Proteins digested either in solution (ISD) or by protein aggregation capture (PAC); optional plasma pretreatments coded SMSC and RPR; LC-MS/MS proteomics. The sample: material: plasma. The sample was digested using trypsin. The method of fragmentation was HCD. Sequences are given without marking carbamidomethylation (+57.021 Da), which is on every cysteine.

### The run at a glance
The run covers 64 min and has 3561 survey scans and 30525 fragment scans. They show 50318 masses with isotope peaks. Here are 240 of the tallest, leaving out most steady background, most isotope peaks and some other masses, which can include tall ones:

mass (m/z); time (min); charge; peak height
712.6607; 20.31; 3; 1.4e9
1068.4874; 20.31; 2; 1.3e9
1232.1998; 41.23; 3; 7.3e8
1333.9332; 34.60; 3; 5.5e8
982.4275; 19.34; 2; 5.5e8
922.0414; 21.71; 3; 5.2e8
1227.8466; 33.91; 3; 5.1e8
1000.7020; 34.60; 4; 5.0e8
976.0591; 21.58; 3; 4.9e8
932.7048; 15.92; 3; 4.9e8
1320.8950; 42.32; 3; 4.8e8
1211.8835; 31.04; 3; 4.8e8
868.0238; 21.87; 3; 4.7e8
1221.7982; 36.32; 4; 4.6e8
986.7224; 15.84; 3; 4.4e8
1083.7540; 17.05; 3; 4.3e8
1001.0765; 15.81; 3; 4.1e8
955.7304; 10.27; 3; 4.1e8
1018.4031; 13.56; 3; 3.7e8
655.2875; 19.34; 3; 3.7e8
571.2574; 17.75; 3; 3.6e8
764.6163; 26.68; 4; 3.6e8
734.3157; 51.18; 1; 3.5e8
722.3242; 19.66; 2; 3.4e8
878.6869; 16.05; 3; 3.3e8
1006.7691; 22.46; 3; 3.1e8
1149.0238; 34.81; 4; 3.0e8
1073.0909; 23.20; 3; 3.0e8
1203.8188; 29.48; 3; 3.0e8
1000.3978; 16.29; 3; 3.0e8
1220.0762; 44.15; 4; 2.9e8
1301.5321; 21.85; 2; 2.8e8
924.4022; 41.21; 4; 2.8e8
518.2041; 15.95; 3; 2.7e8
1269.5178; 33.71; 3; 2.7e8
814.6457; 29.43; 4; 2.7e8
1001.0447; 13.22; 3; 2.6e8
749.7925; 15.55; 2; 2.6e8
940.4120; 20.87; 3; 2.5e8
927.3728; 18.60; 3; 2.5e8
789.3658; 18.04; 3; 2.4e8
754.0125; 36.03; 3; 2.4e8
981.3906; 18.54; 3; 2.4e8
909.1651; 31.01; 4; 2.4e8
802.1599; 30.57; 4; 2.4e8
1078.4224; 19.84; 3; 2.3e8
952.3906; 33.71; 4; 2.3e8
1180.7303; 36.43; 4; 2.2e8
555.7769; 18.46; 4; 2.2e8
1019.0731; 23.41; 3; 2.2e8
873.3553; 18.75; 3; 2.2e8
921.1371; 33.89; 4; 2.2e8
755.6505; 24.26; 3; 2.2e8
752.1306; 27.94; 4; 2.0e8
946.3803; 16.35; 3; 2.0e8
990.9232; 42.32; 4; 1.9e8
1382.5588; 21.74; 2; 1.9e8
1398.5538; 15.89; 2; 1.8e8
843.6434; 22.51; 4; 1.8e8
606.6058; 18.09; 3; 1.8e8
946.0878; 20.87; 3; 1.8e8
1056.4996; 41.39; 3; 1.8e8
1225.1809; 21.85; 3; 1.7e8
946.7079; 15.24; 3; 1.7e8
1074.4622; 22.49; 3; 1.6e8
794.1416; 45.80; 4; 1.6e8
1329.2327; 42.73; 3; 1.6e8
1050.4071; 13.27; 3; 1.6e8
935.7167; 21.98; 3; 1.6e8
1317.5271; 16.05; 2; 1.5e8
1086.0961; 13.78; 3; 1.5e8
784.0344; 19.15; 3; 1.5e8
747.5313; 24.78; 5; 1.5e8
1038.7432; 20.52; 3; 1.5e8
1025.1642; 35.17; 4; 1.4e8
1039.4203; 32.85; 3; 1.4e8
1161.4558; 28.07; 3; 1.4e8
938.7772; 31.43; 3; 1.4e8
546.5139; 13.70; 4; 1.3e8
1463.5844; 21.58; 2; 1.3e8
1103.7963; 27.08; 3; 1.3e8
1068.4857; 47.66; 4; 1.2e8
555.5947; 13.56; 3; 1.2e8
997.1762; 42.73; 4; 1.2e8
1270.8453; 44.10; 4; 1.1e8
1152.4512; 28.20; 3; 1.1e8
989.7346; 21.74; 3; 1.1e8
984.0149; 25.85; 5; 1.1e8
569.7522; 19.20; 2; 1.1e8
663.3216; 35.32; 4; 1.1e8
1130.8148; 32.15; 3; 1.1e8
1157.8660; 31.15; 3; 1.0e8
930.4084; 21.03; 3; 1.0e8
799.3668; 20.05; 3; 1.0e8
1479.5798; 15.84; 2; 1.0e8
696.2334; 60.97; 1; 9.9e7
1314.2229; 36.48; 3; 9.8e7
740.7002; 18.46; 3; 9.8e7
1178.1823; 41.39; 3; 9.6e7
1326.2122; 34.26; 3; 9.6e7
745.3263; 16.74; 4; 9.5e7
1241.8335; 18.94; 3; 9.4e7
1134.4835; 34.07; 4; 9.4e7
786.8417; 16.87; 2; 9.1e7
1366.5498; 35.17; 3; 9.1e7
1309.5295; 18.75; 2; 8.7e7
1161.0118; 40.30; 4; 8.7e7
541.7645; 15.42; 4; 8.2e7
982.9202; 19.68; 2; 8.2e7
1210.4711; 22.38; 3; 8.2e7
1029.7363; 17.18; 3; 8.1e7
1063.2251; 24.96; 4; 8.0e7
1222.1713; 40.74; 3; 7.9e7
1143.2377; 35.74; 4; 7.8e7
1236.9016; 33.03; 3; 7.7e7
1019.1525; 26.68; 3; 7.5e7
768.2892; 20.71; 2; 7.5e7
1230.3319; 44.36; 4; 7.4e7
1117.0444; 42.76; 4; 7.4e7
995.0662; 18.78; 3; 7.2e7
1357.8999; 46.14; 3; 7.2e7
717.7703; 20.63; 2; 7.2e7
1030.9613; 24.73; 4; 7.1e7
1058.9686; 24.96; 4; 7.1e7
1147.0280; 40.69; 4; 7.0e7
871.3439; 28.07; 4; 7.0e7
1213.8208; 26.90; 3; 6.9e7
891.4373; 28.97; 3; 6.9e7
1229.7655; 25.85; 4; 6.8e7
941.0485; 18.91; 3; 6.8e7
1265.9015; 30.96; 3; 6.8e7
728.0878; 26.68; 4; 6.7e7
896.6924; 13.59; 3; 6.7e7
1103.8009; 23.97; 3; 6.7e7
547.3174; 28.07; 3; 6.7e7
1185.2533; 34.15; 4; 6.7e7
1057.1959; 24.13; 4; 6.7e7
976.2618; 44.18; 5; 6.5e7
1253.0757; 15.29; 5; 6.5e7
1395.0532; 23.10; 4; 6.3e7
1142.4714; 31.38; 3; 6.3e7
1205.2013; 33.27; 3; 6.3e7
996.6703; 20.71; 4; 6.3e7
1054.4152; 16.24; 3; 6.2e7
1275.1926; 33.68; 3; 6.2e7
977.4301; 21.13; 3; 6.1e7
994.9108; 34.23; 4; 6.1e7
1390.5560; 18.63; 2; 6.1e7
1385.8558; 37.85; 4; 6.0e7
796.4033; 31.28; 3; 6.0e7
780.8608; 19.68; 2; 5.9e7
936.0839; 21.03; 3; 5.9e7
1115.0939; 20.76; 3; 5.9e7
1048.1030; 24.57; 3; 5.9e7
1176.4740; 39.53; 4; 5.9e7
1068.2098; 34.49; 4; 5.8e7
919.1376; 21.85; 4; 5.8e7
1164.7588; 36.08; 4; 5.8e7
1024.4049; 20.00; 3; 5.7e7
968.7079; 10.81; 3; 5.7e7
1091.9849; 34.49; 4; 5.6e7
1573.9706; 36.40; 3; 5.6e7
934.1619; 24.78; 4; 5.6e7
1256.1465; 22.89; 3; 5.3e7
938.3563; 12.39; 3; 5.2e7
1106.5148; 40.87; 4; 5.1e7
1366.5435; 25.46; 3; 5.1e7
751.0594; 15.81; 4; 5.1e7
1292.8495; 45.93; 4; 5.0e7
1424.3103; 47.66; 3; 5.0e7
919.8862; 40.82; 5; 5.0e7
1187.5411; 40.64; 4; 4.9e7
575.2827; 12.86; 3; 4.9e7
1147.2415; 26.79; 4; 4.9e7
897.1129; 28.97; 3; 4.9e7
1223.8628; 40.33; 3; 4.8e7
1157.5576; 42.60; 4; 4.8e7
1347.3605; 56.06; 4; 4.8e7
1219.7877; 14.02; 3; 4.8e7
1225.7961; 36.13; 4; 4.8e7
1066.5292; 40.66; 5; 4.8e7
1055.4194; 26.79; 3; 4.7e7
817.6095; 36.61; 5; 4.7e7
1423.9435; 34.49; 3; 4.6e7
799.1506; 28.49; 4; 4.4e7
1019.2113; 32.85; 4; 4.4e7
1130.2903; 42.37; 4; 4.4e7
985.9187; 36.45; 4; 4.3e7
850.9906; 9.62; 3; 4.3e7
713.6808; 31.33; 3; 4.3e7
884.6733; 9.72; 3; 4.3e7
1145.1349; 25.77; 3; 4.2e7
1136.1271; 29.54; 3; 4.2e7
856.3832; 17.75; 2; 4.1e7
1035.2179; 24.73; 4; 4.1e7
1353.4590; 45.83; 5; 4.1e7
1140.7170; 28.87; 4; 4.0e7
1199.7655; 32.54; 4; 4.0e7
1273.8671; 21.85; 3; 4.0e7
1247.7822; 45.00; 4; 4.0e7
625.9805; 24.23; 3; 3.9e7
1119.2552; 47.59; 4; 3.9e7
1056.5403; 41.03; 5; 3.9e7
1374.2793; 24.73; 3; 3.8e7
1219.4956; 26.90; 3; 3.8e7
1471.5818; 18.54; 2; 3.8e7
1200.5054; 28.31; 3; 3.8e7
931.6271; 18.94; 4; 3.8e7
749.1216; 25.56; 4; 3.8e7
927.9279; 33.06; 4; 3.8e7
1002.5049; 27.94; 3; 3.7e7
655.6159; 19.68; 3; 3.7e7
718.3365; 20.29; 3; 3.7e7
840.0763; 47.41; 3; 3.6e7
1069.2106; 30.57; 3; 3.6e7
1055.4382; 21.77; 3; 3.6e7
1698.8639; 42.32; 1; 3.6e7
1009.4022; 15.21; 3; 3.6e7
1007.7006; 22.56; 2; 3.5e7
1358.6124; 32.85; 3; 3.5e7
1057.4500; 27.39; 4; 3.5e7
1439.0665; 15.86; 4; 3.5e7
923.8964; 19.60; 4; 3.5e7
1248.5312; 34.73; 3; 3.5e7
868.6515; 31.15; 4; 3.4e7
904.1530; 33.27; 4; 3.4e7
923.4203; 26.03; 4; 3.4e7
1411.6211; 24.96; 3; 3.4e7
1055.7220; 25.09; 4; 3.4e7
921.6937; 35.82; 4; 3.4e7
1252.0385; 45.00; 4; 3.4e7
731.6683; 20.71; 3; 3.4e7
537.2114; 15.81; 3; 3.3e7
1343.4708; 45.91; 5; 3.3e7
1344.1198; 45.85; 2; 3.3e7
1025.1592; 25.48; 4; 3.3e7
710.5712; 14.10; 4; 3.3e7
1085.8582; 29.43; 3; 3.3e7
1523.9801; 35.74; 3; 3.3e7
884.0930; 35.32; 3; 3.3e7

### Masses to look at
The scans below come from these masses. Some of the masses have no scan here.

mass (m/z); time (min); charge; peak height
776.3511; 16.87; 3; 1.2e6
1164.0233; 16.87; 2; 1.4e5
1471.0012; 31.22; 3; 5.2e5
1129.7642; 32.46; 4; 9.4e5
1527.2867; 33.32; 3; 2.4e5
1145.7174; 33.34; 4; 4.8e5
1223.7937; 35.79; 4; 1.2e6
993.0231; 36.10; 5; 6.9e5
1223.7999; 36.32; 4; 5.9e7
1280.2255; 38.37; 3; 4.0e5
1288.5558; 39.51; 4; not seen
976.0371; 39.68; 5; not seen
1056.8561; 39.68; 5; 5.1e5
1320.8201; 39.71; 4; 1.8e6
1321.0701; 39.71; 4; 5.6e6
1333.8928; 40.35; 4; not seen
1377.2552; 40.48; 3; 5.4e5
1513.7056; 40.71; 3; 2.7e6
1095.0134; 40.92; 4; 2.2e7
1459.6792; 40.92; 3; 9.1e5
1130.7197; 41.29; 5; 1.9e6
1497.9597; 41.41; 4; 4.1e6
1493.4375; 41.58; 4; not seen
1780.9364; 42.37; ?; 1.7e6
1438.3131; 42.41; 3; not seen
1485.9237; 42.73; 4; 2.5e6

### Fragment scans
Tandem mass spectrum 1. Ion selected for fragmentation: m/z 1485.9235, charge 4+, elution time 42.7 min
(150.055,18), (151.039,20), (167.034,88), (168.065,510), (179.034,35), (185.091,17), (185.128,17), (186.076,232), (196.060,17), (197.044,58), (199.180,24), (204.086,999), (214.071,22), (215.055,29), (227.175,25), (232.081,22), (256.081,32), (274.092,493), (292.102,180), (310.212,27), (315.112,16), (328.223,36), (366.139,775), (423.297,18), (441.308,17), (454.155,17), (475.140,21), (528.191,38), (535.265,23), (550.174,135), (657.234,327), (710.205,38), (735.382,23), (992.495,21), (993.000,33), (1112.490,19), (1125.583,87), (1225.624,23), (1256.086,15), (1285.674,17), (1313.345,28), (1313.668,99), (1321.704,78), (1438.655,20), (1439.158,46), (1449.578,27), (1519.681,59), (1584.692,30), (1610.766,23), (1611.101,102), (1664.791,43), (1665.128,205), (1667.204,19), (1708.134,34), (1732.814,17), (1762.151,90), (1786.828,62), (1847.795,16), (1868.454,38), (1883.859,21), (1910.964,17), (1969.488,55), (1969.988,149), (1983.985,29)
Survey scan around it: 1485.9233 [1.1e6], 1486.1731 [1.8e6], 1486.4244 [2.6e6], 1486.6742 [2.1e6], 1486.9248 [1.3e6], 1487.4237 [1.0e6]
Annotated peaks: -
Sequences that fit: no peptide assigned

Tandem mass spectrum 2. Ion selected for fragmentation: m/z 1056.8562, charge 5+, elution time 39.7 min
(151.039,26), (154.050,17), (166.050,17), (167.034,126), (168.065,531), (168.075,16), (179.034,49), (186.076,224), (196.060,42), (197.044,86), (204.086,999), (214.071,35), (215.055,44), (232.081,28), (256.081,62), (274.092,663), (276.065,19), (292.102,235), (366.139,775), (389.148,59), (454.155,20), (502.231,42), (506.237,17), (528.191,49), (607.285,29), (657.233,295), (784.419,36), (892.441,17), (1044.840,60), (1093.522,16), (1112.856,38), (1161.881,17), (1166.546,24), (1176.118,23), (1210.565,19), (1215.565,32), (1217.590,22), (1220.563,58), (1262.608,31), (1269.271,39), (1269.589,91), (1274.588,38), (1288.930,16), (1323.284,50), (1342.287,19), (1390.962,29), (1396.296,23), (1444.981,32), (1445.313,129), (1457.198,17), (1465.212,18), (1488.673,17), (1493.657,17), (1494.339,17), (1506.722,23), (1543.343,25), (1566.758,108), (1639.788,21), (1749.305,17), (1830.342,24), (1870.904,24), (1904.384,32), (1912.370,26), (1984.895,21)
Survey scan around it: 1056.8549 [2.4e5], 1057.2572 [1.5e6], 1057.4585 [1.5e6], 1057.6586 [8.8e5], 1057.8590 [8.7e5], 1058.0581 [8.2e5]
Annotated peaks: 168.065 oxonium HexNAc-2H2O | 186.076 oxonium HexNAc-H2O | 204.086 oxonium HexNAc | 274.092 oxonium NeuAc-H2O | 276.065 internal-CD | 292.102 oxonium NeuAc | 366.139 oxonium HexHexNAc | 389.148 b3 | 502.231 b4 | 506.237 y4 | 528.191 oxonium Hex2HexNAc | 607.285 y5 | 657.233 oxonium HexHexNAcNeuAc | 1044.840 Y1+++ | 1093.522 Y1+Fuc+++ | 1166.546 Y3+++ | 1220.563 Y4+++ | 1274.588 Y5+++ | 1465.212 Y0++ | 1566.758 Y1++ | 1639.788 Y1+Fuc++ | 1749.305 Y3++ | 1830.342 Y4++ | 1870.904 b16
Sequences that fit:
- ICDLLVANNHFAHFFAPQN[Glycan:HexNAc4Hex5Fuc1NeuAc2]LTNMNK	good

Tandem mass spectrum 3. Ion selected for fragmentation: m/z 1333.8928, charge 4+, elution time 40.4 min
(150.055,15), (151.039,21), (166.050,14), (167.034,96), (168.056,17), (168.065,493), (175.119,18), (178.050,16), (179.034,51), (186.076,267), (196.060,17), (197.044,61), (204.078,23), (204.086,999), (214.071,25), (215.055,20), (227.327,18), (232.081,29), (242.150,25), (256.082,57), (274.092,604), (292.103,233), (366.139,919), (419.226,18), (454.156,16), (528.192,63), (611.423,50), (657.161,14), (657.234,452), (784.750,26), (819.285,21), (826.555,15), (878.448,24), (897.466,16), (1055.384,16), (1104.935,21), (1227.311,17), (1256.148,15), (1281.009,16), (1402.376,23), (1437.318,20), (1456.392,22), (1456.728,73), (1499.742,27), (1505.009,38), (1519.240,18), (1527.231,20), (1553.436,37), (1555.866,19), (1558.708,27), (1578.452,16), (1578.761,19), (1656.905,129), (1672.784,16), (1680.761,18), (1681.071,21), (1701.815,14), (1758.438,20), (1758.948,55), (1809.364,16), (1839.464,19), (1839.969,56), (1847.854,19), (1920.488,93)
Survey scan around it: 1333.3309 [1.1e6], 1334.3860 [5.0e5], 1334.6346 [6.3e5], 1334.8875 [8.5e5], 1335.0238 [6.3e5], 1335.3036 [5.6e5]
Annotated peaks: -
Sequences that fit: no confident match

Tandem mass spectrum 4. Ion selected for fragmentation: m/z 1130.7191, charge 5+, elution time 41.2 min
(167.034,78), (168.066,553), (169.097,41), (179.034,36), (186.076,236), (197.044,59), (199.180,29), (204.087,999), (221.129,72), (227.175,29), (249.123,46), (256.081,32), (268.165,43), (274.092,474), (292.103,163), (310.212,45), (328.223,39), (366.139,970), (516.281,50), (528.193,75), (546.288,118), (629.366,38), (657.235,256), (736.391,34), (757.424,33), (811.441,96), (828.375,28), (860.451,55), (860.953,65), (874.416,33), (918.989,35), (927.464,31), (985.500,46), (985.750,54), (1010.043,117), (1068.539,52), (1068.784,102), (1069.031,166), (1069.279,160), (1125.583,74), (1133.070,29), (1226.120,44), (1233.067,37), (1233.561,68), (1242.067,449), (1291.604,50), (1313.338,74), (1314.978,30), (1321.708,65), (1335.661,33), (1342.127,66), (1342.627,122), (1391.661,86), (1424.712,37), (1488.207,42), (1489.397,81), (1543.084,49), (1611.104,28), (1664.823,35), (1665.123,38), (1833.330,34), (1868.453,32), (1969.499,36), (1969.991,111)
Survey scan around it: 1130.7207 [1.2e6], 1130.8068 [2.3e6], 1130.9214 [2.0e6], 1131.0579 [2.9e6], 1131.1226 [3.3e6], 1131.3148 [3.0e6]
Annotated peaks: -
Sequences that fit: not identified

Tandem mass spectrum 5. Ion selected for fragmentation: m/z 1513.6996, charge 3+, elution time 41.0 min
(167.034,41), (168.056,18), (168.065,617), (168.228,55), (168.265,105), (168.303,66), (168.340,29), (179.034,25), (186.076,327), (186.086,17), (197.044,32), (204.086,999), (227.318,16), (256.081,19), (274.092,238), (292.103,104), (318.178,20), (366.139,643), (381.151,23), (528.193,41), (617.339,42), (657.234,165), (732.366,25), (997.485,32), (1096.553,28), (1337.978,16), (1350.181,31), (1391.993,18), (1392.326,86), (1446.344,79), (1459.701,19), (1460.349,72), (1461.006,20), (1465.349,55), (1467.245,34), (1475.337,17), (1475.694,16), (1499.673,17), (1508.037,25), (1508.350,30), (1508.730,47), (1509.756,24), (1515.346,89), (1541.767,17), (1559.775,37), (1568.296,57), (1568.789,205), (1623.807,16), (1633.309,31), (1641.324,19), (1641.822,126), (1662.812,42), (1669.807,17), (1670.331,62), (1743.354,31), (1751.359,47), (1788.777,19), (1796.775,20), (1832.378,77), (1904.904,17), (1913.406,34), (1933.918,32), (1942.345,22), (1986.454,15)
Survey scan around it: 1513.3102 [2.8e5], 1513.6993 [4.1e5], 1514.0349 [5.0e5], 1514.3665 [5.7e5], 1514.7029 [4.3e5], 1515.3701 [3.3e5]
Annotated peaks: 168.065 oxonium HexNAc-2H2O | 186.076 oxonium HexNAc-H2O | 204.086 oxonium HexNAc | 318.178 y3 | 366.139 oxonium HexHexNAc | 381.151 internal-HQD | 528.193 oxonium Hex2HexNAc | 617.339 y5 | 732.366 y6 | 997.485 y8 | 1096.553 y9 | 1568.296 Y1++ | 1568.789 Y1++ M+1 | 1641.324 Y1+Fuc++
Sequences that fit:
- EEQFNSTFRVVSVLTVVHQDWLNGK, glycosylated (about 1607 Da of glycan, composition uncertain)	good

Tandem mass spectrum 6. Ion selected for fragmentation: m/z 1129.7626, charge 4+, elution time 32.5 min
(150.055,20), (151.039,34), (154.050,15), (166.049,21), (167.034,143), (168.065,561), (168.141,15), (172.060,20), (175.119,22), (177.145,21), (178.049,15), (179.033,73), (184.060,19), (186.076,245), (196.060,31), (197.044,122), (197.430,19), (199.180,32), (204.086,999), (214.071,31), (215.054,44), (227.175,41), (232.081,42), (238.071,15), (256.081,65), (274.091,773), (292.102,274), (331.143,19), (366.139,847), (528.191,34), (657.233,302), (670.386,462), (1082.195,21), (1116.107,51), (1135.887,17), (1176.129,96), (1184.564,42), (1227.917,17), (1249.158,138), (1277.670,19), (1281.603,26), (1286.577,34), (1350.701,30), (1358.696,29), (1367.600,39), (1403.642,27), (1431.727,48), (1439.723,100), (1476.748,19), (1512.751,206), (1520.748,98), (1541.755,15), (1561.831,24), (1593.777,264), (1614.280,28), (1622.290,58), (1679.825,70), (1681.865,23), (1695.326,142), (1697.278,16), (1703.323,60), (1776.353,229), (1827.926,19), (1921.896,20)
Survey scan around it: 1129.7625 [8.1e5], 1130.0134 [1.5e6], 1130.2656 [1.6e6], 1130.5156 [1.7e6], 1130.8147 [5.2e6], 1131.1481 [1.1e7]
Annotated peaks: -
Sequences that fit: no reliable match

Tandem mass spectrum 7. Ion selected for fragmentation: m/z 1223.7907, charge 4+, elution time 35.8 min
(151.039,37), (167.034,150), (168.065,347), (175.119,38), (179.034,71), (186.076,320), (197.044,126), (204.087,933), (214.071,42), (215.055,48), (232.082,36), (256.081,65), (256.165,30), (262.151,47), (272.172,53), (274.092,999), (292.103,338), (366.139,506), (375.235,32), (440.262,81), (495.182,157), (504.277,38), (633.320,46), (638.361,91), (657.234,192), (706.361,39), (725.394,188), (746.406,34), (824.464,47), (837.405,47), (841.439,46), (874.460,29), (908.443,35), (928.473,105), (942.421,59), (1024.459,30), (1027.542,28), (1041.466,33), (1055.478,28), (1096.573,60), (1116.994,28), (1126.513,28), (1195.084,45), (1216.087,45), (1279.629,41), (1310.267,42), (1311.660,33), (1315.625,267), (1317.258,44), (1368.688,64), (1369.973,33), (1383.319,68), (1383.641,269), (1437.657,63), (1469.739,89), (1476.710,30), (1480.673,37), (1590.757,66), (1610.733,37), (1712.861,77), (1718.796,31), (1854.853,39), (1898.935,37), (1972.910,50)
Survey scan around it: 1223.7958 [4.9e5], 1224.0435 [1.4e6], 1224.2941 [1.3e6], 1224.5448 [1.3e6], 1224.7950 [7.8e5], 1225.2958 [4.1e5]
Annotated peaks: 168.065 oxonium HexNAc-2H2O | 175.119 y1 | 186.076 oxonium HexNAc-H2O | 204.087 oxonium HexNAc | 262.151 y5-H2O++ | 272.172 y2 | 274.092 oxonium NeuAc-H2O | 292.103 oxonium NeuAc | 366.139 oxonium HexHexNAc | 440.262 y4 | 638.361 y6 | 657.234 oxonium HexHexNAcNeuAc | 706.361 b7 | 725.394 y7 | 824.464 y8 | 837.405 b8 | 908.443 b9 | 942.421 b18++ | 1055.478 b10 | 1096.573 y11 | 1116.994 b20++ | 1126.513 b11 | 1311.660 y13 | 1315.625 Y0+++ | 1368.688 y14 | 1383.319 Y1+++ | 1383.641 Y1+++ M+1 | 1469.739 y15 | 1610.733 b31++ | 1712.861 y18 | 1898.935 y19 | 1972.910 Y0++
Sequences that fit:
- GVAHNNLMAM[Oxidation]AQETGDNLYWGSVTGSQSNAVSPTPAPR + O-linked sugar of composition HexNAc1Hex1NeuAc2 (+947.323 Da) (site open)	good

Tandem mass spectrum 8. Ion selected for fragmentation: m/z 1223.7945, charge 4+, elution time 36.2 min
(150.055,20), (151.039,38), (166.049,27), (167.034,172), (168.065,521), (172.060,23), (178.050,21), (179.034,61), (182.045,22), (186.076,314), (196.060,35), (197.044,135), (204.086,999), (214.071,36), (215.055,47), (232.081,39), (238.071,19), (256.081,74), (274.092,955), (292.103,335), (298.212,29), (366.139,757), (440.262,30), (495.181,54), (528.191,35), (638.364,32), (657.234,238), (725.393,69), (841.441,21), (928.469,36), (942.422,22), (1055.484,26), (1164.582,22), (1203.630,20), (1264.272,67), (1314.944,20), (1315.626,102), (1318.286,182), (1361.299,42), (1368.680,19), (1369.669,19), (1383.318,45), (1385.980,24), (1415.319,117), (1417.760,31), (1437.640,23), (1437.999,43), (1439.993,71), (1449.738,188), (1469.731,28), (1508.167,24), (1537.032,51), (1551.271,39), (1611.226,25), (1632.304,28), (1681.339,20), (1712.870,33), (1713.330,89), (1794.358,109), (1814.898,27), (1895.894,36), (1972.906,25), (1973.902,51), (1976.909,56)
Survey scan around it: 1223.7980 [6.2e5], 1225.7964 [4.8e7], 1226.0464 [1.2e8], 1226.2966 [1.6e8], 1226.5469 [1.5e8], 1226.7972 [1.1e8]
Annotated peaks: -
Sequences that fit: no reliable match

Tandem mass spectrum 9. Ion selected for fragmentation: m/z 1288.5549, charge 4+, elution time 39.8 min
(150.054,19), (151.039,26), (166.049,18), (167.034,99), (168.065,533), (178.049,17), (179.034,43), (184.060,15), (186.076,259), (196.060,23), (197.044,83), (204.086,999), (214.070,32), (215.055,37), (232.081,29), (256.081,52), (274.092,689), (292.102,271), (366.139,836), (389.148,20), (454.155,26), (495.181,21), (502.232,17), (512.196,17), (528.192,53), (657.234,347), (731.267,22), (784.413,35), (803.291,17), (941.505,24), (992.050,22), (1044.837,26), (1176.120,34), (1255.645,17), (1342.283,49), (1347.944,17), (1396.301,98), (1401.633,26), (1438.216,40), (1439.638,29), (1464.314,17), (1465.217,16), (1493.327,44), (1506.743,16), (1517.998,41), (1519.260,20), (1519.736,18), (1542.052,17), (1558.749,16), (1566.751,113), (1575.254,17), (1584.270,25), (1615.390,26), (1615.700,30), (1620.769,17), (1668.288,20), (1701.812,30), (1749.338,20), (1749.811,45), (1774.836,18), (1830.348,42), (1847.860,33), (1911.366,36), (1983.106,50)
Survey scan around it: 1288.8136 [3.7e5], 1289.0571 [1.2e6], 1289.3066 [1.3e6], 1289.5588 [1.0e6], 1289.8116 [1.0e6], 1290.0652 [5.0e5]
Annotated peaks: -
Sequences that fit: unknown

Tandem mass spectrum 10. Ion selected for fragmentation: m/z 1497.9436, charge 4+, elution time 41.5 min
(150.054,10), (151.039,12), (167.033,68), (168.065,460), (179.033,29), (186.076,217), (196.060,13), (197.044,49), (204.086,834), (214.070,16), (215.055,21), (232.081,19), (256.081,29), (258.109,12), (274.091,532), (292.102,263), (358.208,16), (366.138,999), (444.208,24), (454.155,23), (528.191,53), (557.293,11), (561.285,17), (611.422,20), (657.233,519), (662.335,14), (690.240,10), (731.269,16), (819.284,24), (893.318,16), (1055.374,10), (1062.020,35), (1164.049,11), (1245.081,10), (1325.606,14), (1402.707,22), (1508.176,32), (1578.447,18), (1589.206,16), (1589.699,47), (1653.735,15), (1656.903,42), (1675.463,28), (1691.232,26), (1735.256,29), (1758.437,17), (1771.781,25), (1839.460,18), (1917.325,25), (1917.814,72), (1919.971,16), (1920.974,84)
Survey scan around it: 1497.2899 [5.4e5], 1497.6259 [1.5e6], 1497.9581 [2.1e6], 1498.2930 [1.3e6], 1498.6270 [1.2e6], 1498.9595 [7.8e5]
Annotated peaks: -
Sequences that fit: no reliable match

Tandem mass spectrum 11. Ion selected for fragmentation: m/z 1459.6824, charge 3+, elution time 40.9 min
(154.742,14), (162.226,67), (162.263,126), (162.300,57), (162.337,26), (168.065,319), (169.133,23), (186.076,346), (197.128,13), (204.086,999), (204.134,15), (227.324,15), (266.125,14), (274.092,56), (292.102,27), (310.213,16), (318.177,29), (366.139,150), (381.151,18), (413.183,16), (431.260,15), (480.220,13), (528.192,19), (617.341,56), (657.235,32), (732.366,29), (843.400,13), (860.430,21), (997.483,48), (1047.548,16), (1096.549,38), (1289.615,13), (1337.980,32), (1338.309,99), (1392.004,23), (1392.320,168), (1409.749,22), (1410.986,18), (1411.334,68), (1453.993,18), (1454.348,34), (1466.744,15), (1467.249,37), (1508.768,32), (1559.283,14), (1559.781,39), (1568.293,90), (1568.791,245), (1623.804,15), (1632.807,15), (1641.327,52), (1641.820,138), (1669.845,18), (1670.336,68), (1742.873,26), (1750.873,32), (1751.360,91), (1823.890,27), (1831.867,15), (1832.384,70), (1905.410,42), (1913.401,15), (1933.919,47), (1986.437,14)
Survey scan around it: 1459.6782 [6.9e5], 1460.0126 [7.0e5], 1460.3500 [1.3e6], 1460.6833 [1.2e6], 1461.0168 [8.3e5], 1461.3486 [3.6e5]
Annotated peaks: 168.065 oxonium HexNAc-2H2O | 186.076 oxonium HexNAc-H2O | 204.086 oxonium HexNAc | 204.134 y2 | 266.125 internal-HQ | 318.177 y3 | 366.139 oxonium HexHexNAc | 381.151 internal-HQD | 431.260 y4 | 480.220 internal-VHQD | 528.192 oxonium Hex2HexNAc | 617.341 y5 | 732.366 y6 | 843.400 y7-NH3 | 860.430 y7 | 997.483 y8 | 1096.549 y9 | 1409.749 y12 | 1466.744 Y0++ | 1467.249 Y0++ M+1 | 1568.293 Y1++ | 1568.791 Y1++ M+1 | 1641.327 Y1+Fuc++ | 1641.820 Y1+Fuc++ M+1 | 1831.867 Y4++
Sequences that fit:
- EEQFNSTFRVVSVLTVVHQDWLNGK carrying about 1445 Da of N-glycan of unsettled composition	good

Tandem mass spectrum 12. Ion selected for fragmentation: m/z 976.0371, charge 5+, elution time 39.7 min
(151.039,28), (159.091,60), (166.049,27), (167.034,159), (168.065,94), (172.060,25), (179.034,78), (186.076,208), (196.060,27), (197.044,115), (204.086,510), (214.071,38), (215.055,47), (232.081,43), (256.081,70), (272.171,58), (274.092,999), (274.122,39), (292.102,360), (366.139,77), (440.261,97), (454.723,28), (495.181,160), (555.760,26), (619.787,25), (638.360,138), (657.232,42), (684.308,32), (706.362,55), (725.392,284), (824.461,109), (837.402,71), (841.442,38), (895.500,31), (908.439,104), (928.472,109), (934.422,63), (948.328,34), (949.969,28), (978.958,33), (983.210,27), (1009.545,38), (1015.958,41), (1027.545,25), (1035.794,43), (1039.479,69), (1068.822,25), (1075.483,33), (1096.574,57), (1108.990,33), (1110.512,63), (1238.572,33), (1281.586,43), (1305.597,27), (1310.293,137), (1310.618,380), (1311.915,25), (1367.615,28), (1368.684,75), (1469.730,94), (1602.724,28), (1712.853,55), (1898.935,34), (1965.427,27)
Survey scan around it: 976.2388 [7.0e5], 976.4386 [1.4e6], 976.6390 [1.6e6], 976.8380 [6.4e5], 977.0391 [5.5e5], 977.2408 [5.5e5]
Annotated peaks: -
Sequences that fit: unassigned

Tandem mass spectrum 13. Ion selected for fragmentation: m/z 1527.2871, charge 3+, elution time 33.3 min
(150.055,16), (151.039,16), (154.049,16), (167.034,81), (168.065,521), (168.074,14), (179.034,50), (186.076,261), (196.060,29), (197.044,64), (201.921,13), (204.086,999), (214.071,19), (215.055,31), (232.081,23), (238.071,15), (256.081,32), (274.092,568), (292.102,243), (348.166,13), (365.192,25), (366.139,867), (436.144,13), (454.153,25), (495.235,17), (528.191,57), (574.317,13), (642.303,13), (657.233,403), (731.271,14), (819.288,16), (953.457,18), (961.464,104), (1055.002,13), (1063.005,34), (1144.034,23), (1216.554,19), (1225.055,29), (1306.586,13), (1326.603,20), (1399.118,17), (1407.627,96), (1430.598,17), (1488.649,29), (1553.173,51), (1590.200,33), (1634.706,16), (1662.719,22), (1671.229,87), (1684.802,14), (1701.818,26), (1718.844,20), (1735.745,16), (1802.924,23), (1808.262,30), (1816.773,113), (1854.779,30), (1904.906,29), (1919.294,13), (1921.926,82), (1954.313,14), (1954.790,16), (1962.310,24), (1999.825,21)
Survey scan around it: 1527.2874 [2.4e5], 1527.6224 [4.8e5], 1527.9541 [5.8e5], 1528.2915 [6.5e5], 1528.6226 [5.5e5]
Annotated peaks: 168.065 oxonium HexNAc-2H2O | 186.076 oxonium HexNAc-H2O | 204.086 oxonium HexNAc | 274.092 oxonium NeuAc-H2O | 292.102 oxonium NeuAc | 348.166 b3-NH3 | 365.192 b3 | 366.139 oxonium HexHexNAc | 495.235 b4-NH3 | 528.191 oxonium Hex2HexNAc | 574.317 y5 | 642.303 b5-NH3 | 657.233 oxonium HexHexNAcNeuAc | 961.464 y9 | 1063.005 Y2++ | 1144.034 Y3++ | 1225.055 Y4++ | 1718.844 Y0 | 1921.926 Y1
Sequences that fit:
- QVHFFVN[Glycan:HexNAc5Hex6NeuAc3]ASDVDNVK	good

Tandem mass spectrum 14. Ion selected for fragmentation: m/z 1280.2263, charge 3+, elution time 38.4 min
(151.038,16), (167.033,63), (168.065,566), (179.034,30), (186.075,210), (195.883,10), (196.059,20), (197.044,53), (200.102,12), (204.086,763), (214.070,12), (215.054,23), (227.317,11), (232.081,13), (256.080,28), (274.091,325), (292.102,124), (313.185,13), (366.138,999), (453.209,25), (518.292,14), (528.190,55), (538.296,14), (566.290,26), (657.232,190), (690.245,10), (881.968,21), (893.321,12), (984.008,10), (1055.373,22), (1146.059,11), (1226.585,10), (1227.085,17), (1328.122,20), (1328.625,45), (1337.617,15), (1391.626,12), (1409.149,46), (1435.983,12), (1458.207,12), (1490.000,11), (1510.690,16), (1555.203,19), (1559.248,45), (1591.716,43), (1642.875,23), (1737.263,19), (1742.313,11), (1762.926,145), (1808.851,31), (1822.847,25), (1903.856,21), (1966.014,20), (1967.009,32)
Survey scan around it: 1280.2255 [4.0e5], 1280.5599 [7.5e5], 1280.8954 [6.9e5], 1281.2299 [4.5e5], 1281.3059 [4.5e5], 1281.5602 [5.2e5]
Annotated peaks: 168.065 oxonium HexNAc-2H2O | 186.075 oxonium HexNAc-H2O | 200.102 b2 | 204.086 oxonium HexNAc | 274.091 oxonium NeuAc-H2O | 292.102 oxonium NeuAc | 313.185 b3 | 366.138 oxonium HexHexNAc | 518.292 y4 | 528.190 oxonium Hex2HexNAc | 657.232 oxonium HexHexNAcNeuAc | 881.968 Y1++ | 1226.585 Y5++ | 1227.085 Y5++ M+1 | 1762.926 Y1 | 1966.014 Y2 | 1967.009 Y2 M+1
Sequences that fit:
- AQLLQGLGFN[Glycan:HexNAc5Hex6NeuAc1]LTER	good

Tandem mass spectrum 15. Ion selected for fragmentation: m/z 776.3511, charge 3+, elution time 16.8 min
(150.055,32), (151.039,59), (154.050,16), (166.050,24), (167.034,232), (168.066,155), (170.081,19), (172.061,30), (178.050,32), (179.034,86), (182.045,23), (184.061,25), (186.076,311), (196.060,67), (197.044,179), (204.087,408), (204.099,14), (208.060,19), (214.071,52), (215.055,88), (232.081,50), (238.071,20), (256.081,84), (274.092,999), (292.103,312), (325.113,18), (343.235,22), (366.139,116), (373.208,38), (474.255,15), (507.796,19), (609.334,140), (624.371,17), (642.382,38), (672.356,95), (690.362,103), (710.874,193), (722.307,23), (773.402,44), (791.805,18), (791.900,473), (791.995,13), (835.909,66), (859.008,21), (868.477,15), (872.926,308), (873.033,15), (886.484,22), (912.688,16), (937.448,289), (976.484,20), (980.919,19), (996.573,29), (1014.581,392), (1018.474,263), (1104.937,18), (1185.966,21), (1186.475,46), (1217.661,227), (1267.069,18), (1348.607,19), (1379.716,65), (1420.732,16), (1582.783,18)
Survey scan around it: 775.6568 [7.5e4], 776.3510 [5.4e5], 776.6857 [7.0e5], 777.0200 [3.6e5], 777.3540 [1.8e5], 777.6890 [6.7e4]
Annotated peaks: 168.066 oxonium HexNAc-2H2O | 186.076 oxonium HexNAc-H2O | 204.087 oxonium HexNAc | 274.092 oxonium NeuAc-H2O | 292.103 oxonium NeuAc | 343.235 b3 | 366.139 oxonium HexHexNAc | 373.208 y3 | 474.255 y4 | 507.796 Y0++ | 609.334 Y1++ | 624.371 b6-H2O | 642.382 b6 | 672.356 y6 | 773.402 y7 | 868.477 b8 | 886.484 y8 | 1014.581 Y0 | 1217.661 Y1
Sequences that fit:
- KLTPTTPEK with O-linked sugar of composition HexNAc2Hex2NeuAc2 (+1312.455 Da); the site is not settled	good

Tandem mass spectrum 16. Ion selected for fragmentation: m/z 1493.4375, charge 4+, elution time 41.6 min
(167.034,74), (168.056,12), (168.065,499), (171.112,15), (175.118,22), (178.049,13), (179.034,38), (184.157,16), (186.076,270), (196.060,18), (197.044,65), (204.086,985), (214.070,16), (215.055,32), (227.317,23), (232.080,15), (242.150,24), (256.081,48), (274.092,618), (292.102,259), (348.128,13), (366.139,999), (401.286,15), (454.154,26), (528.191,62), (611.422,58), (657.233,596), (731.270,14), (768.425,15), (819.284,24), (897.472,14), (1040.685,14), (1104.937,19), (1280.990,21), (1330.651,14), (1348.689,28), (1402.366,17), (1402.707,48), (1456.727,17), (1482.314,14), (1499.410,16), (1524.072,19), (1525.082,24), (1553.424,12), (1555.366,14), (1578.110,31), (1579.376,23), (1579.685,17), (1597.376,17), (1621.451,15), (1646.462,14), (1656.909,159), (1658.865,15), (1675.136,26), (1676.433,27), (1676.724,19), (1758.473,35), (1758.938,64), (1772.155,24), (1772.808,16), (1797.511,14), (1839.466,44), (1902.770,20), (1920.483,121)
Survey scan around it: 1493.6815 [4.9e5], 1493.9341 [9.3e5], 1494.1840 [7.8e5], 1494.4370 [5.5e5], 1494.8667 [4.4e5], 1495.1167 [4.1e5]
Annotated peaks: 168.065 oxonium HexNAc-2H2O | 171.112 b2 | 175.118 y1 | 186.076 oxonium HexNAc-H2O | 204.086 oxonium HexNAc | 242.150 internal-LQ | 274.092 oxonium NeuAc-H2O | 292.102 oxonium NeuAc | 366.139 oxonium HexHexNAc | 401.286 y3 | 528.191 oxonium Hex2HexNAc | 611.422 y5 | 657.233 oxonium HexHexNAcNeuAc | 768.425 b7 | 897.472 b8 | 1040.685 y9 | 1104.937 Y1+++ | 1555.366 Y0++ | 1839.466 Y3++ | 1920.483 Y4++
Sequences that fit:
- AVLQLNEEGVDTAGSTGVTLN[Glycan:HexNAc5Hex6NeuAc3]LTSKPIILR	good

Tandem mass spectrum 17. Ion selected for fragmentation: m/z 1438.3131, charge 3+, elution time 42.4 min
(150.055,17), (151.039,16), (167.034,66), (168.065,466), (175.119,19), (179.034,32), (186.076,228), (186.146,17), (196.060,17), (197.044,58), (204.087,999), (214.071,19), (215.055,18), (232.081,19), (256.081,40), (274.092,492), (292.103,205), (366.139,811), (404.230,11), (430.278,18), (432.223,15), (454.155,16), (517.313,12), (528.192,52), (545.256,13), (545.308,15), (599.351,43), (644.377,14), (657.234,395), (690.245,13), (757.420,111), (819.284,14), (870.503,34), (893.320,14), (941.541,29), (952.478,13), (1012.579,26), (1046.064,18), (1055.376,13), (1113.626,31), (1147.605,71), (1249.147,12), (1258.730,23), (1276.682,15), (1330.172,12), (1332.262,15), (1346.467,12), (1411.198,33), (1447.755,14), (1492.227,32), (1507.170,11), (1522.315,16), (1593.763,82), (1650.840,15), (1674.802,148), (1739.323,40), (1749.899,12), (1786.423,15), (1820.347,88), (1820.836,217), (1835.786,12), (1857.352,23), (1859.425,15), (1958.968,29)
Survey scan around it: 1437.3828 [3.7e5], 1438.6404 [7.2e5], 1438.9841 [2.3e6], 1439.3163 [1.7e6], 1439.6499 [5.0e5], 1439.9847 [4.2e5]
Annotated peaks: 168.065 oxonium HexNAc-2H2O | 175.119 y1 | 186.076 oxonium HexNAc-H2O | 204.087 oxonium HexNAc | 274.092 oxonium NeuAc-H2O | 292.103 oxonium NeuAc | 366.139 oxonium HexHexNAc | 404.230 a5 | 430.278 y4 | 432.223 b5 | 517.313 a6 | 528.192 oxonium Hex2HexNAc | 545.308 b6 | 644.377 b7 | 657.234 oxonium HexHexNAcNeuAc | 757.420 y7 | 870.503 y8 | 941.541 y9 | 1012.579 y10 | 1046.064 Y0++ | 1113.626 y11 | 1147.605 Y1++ | 1249.147 Y2++ | 1276.682 y12 | 1330.172 Y3++ | 1411.198 Y4++ | 1447.755 y14 | 1492.227 Y5++
Sequences that fit:
- GFGVAIVGNYTAALPTEAALR plus an N-glycan near 2222 Da; its composition is open	good

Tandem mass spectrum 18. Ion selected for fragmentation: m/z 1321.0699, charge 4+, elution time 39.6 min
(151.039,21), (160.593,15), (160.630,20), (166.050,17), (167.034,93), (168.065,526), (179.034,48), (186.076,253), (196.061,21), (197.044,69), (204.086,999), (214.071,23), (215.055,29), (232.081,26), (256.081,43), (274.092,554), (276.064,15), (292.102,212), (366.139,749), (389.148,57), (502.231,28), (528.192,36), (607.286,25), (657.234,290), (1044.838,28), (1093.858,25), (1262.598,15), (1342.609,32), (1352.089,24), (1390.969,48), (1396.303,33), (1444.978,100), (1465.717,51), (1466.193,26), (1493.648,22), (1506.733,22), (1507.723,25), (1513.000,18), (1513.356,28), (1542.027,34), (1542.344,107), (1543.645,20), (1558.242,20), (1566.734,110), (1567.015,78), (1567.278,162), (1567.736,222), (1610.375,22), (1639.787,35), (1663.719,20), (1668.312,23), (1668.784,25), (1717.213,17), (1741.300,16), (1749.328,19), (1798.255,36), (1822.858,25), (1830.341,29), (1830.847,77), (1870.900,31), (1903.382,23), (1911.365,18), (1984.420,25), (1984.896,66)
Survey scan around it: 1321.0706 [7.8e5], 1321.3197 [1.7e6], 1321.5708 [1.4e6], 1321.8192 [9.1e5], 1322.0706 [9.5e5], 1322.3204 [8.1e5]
Annotated peaks: -
Sequences that fit: no reliable match

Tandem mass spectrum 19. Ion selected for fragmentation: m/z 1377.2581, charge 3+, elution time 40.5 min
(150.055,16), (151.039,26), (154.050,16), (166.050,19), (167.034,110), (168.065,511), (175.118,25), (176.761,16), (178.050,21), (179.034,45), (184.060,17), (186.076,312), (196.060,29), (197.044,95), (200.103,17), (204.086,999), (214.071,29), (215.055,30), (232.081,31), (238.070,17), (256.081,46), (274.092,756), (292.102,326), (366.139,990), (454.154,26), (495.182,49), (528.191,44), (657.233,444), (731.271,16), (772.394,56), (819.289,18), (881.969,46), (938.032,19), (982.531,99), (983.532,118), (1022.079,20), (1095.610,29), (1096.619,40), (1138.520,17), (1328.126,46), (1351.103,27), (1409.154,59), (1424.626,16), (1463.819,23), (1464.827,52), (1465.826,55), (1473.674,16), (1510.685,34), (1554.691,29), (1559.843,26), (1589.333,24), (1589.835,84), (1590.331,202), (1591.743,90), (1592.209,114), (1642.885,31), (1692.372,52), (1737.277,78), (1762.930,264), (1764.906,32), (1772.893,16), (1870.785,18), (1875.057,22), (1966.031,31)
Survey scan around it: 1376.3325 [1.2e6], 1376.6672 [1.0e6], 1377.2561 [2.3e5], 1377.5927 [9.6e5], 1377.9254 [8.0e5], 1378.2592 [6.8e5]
Annotated peaks: -
Sequences that fit: none found

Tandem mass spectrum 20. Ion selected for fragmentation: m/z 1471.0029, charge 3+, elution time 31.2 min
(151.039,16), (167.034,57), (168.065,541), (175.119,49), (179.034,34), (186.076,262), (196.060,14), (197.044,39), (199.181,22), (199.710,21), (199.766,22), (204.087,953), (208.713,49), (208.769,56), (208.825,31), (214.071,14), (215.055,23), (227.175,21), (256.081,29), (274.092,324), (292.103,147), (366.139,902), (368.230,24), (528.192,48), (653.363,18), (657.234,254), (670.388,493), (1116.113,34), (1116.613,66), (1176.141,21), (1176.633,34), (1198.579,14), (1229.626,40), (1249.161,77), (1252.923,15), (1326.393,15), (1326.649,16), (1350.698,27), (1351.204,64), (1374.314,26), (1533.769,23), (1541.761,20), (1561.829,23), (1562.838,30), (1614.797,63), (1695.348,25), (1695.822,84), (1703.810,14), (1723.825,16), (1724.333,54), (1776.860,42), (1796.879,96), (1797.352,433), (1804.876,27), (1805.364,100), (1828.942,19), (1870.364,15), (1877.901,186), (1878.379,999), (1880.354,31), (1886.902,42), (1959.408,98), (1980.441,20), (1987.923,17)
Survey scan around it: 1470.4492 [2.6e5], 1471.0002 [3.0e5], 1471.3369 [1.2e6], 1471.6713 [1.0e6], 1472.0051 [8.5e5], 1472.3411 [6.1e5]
Annotated peaks: -
Sequences that fit: no peptide assigned

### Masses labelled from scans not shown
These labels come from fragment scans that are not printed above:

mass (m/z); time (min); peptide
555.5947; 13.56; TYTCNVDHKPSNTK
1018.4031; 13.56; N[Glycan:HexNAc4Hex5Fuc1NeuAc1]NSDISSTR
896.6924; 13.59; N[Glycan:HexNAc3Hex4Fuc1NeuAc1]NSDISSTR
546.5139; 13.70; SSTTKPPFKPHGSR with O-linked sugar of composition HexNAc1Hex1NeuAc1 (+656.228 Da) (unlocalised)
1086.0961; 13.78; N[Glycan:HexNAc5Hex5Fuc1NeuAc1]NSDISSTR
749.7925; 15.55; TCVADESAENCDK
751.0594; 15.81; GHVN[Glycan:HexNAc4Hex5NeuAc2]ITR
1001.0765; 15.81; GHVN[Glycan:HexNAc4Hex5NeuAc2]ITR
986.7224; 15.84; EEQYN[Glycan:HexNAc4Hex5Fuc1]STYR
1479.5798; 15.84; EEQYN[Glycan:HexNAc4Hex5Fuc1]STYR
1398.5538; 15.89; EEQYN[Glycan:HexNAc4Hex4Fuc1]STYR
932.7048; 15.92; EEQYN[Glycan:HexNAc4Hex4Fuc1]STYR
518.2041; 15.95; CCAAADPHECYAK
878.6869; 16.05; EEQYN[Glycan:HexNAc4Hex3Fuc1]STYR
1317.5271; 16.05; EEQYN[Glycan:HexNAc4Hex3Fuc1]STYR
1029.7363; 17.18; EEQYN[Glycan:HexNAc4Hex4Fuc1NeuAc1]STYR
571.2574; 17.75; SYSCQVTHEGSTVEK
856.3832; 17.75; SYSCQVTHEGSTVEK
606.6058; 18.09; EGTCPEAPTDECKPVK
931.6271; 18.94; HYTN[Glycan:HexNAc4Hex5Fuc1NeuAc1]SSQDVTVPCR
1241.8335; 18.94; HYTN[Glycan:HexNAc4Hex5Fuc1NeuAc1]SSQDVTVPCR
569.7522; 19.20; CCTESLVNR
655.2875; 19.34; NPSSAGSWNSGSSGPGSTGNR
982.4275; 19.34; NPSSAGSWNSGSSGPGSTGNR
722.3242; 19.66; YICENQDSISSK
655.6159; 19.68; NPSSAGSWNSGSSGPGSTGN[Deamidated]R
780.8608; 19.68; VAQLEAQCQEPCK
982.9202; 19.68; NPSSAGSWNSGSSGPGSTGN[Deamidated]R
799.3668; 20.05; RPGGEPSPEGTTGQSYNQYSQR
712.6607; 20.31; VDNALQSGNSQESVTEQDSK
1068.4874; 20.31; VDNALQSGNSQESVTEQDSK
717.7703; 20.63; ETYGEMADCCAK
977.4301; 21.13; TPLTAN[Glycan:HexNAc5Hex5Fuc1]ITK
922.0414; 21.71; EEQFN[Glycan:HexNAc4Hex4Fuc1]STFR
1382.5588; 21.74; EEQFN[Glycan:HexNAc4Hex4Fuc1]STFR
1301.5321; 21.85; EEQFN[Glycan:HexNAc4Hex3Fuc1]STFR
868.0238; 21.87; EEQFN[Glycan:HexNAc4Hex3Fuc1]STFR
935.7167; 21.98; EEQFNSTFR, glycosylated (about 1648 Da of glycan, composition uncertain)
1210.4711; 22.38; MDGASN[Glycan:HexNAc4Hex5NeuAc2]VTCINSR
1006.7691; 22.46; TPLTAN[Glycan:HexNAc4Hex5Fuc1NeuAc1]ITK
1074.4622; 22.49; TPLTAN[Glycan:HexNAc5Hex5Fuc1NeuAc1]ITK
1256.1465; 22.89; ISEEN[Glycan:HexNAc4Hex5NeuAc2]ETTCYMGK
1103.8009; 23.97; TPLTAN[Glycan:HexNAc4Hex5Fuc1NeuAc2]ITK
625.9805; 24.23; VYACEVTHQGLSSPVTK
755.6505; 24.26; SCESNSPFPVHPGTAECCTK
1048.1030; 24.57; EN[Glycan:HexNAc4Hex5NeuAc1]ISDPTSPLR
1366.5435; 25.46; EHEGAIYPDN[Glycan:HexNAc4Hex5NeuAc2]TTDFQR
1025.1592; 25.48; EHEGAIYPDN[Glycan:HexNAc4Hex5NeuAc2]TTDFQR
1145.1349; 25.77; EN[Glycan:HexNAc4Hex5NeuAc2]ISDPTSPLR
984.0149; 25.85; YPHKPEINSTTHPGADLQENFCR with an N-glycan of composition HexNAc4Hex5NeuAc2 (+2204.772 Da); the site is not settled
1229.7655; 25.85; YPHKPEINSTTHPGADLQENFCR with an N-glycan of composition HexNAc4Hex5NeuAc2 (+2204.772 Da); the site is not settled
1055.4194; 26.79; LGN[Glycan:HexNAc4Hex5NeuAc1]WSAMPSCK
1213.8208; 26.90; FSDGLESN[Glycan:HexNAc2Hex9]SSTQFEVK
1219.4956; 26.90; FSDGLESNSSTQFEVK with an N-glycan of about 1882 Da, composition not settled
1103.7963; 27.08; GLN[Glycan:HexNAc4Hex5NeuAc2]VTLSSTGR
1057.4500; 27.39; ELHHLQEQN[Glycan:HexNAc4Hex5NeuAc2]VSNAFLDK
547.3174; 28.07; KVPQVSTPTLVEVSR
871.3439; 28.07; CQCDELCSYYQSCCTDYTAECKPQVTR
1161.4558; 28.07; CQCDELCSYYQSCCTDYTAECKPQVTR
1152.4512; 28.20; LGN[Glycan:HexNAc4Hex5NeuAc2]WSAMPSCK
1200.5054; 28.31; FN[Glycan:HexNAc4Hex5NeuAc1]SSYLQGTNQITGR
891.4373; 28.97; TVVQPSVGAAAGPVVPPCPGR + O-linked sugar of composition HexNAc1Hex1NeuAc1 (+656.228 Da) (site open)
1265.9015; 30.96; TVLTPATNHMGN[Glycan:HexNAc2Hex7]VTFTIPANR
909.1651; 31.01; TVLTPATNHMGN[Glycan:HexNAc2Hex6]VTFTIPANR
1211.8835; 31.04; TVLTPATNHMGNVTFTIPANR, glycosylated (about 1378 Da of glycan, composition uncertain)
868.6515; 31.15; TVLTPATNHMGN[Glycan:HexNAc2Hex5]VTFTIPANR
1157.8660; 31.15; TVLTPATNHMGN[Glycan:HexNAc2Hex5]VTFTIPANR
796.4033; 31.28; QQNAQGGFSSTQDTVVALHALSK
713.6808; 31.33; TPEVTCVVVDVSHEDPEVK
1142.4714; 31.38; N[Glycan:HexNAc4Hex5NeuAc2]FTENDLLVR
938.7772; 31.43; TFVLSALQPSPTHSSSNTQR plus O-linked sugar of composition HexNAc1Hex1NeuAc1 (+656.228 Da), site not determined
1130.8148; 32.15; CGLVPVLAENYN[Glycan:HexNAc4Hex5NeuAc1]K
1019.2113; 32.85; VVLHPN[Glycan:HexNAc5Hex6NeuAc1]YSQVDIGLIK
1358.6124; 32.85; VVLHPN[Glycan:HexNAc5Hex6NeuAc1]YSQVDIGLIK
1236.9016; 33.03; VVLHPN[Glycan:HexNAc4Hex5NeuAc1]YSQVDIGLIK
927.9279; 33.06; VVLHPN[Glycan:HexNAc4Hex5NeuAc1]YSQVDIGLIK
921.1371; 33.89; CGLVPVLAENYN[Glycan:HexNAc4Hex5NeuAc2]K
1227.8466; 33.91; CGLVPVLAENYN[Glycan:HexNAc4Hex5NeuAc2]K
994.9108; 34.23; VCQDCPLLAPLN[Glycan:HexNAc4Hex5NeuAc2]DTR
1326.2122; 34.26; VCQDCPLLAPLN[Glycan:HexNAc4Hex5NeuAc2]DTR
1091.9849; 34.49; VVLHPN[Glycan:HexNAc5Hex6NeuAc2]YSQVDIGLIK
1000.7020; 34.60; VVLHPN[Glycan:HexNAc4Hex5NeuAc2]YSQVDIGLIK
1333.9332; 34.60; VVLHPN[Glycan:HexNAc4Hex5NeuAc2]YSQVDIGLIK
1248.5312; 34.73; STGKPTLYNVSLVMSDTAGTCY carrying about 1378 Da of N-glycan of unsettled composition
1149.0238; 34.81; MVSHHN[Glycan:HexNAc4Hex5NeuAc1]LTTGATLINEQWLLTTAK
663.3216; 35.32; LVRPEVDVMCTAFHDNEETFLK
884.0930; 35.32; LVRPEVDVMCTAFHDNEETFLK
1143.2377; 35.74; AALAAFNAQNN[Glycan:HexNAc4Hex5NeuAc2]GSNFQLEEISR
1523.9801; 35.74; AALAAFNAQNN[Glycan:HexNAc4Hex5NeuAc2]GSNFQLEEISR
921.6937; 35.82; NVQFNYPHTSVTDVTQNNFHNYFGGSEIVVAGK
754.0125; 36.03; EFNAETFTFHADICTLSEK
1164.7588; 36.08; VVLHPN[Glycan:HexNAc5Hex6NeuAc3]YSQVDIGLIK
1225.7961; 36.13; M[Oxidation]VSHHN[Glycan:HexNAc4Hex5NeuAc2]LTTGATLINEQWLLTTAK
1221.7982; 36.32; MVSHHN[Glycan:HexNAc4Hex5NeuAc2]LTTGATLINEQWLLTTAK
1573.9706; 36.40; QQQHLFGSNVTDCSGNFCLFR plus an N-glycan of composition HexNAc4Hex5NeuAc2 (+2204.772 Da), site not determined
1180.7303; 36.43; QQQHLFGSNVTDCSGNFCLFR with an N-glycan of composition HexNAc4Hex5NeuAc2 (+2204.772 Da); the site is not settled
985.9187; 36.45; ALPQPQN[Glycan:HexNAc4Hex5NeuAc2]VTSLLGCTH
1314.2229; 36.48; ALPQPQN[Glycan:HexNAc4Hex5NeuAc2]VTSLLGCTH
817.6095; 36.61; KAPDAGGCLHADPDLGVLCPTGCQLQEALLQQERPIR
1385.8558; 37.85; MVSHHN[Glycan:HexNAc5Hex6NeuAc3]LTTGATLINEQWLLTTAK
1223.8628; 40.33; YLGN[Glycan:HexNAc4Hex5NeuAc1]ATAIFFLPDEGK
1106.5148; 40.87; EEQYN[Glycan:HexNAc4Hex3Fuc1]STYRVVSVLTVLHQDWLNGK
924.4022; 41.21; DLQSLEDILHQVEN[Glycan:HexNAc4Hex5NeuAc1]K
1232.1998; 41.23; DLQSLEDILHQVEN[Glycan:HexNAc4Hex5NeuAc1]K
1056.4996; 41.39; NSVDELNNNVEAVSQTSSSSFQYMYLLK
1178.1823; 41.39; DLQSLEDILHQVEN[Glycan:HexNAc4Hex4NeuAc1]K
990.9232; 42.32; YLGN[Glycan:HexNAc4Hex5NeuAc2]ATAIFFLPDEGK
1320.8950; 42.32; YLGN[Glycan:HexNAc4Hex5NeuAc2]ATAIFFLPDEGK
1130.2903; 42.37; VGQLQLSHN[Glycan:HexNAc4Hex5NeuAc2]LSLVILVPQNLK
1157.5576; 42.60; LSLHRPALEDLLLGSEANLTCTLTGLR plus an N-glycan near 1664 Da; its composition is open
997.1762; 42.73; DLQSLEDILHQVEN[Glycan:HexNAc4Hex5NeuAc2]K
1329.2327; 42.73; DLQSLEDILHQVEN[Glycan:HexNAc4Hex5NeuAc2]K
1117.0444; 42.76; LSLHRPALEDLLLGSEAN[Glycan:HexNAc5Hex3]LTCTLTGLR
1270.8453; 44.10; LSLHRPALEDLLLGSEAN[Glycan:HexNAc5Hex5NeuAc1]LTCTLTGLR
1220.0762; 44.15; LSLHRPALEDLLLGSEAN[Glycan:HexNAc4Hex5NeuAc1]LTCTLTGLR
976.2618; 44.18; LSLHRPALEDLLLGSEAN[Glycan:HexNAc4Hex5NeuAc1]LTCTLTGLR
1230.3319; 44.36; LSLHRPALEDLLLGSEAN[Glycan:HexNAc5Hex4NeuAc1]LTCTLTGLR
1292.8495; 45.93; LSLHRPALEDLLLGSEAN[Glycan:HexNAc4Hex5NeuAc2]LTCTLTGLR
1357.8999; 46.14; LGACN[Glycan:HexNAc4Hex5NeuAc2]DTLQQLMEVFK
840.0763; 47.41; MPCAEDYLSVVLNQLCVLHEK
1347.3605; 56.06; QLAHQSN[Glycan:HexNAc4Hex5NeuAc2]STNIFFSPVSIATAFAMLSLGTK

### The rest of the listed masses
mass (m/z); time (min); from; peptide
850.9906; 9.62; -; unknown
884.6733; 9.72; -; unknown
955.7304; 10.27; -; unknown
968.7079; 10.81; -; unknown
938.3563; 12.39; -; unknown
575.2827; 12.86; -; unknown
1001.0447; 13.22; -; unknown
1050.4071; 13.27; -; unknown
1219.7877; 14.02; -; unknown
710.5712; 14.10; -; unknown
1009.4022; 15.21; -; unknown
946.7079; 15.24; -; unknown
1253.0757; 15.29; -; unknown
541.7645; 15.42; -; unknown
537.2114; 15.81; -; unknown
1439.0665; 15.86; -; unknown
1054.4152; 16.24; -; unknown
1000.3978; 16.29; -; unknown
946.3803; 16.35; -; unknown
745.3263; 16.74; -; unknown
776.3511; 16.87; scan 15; KLTPTTPEK with O-linked sugar of composition HexNAc2Hex2NeuAc2 (+1312.455 Da); the site is not settled
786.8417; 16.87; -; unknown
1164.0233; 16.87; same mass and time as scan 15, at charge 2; KLTPTTPEK and O-linked sugar of composition HexNAc2Hex2NeuAc2 (+1312.455 Da), position not fixed by the fragments
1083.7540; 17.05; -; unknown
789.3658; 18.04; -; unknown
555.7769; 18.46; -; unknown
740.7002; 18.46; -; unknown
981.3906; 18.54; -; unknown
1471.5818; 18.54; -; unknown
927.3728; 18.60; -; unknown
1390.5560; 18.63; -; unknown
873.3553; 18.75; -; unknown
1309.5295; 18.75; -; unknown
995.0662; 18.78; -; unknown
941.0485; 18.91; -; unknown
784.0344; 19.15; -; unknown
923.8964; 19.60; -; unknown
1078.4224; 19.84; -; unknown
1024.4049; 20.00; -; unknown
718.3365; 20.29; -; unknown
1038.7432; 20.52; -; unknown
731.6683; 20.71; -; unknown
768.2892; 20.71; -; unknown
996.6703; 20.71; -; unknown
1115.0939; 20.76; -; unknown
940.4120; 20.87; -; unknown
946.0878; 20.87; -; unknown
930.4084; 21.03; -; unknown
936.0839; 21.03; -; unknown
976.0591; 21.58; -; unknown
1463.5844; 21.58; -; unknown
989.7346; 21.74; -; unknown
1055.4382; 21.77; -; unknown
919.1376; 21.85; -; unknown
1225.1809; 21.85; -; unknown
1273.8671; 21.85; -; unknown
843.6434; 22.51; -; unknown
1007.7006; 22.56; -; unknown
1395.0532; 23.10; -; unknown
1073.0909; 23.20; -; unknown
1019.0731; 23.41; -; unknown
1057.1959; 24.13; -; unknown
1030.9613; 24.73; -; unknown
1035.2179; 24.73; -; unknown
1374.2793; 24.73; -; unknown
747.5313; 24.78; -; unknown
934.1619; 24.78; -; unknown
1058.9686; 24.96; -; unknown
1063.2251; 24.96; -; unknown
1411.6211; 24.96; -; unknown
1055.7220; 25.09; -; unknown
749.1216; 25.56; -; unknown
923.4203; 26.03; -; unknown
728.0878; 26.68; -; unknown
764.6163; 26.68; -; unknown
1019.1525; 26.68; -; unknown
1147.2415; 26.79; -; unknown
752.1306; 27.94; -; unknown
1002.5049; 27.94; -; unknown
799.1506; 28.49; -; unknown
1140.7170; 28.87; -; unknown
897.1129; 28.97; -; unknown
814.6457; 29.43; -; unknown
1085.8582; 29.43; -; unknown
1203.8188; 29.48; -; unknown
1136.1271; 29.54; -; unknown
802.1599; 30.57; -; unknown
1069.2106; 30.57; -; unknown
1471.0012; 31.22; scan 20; unknown
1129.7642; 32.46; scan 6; unknown
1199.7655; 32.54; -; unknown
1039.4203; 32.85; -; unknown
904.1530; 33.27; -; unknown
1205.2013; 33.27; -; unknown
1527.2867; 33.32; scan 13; QVHFFVN[Glycan:HexNAc5Hex6NeuAc3]ASDVDNVK
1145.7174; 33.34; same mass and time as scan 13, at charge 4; QVHFFVN[Glycan:HexNAc5Hex6NeuAc3]ASDVDNVK
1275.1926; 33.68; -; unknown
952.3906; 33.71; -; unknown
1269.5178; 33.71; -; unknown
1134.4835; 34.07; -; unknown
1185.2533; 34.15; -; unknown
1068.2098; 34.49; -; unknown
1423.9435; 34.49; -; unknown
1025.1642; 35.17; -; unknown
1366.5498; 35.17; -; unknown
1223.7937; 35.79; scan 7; GVAHNNLMAM[Oxidation]AQETGDNLYWGSVTGSQSNAVSPTPAPR + O-linked sugar of composition HexNAc1Hex1NeuAc2 (+947.323 Da) (site open)
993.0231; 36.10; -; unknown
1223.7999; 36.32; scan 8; unknown
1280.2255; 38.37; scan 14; AQLLQGLGFN[Glycan:HexNAc5Hex6NeuAc1]LTER
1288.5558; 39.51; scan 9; unknown
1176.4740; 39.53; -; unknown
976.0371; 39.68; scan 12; unknown
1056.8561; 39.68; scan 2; ICDLLVANNHFAHFFAPQN[Glycan:HexNAc4Hex5Fuc1NeuAc2]LTNMNK
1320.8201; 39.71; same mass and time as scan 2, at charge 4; ICDLLVANNHFAHFFAPQN[Glycan:HexNAc4Hex5Fuc1NeuAc2]LTNMNK
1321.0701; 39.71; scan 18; unknown
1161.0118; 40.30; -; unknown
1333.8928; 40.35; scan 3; unknown
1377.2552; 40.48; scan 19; unknown
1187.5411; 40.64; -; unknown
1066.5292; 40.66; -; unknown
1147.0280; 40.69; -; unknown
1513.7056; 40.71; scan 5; EEQFNSTFRVVSVLTVVHQDWLNGK plus an N-glycan near 1607 Da; its composition is open
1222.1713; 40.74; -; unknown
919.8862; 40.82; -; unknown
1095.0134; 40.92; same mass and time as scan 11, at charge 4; EEQFNSTFRVVSVLTVVHQDWLNGK plus an N-glycan near 1445 Da; its composition is open
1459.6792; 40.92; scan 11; EEQFNSTFRVVSVLTVVHQDWLNGK carrying about 1445 Da of N-glycan of unsettled composition
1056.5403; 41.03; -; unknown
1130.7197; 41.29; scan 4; unknown
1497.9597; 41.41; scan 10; unknown
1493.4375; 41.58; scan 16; AVLQLNEEGVDTAGSTGVTLN[Glycan:HexNAc5Hex6NeuAc3]LTSKPIILR
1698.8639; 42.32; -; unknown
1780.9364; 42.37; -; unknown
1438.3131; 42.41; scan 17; GFGVAIVGNYTAALPTEAALR with an N-glycan of about 2222 Da, composition not settled
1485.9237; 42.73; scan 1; unknown
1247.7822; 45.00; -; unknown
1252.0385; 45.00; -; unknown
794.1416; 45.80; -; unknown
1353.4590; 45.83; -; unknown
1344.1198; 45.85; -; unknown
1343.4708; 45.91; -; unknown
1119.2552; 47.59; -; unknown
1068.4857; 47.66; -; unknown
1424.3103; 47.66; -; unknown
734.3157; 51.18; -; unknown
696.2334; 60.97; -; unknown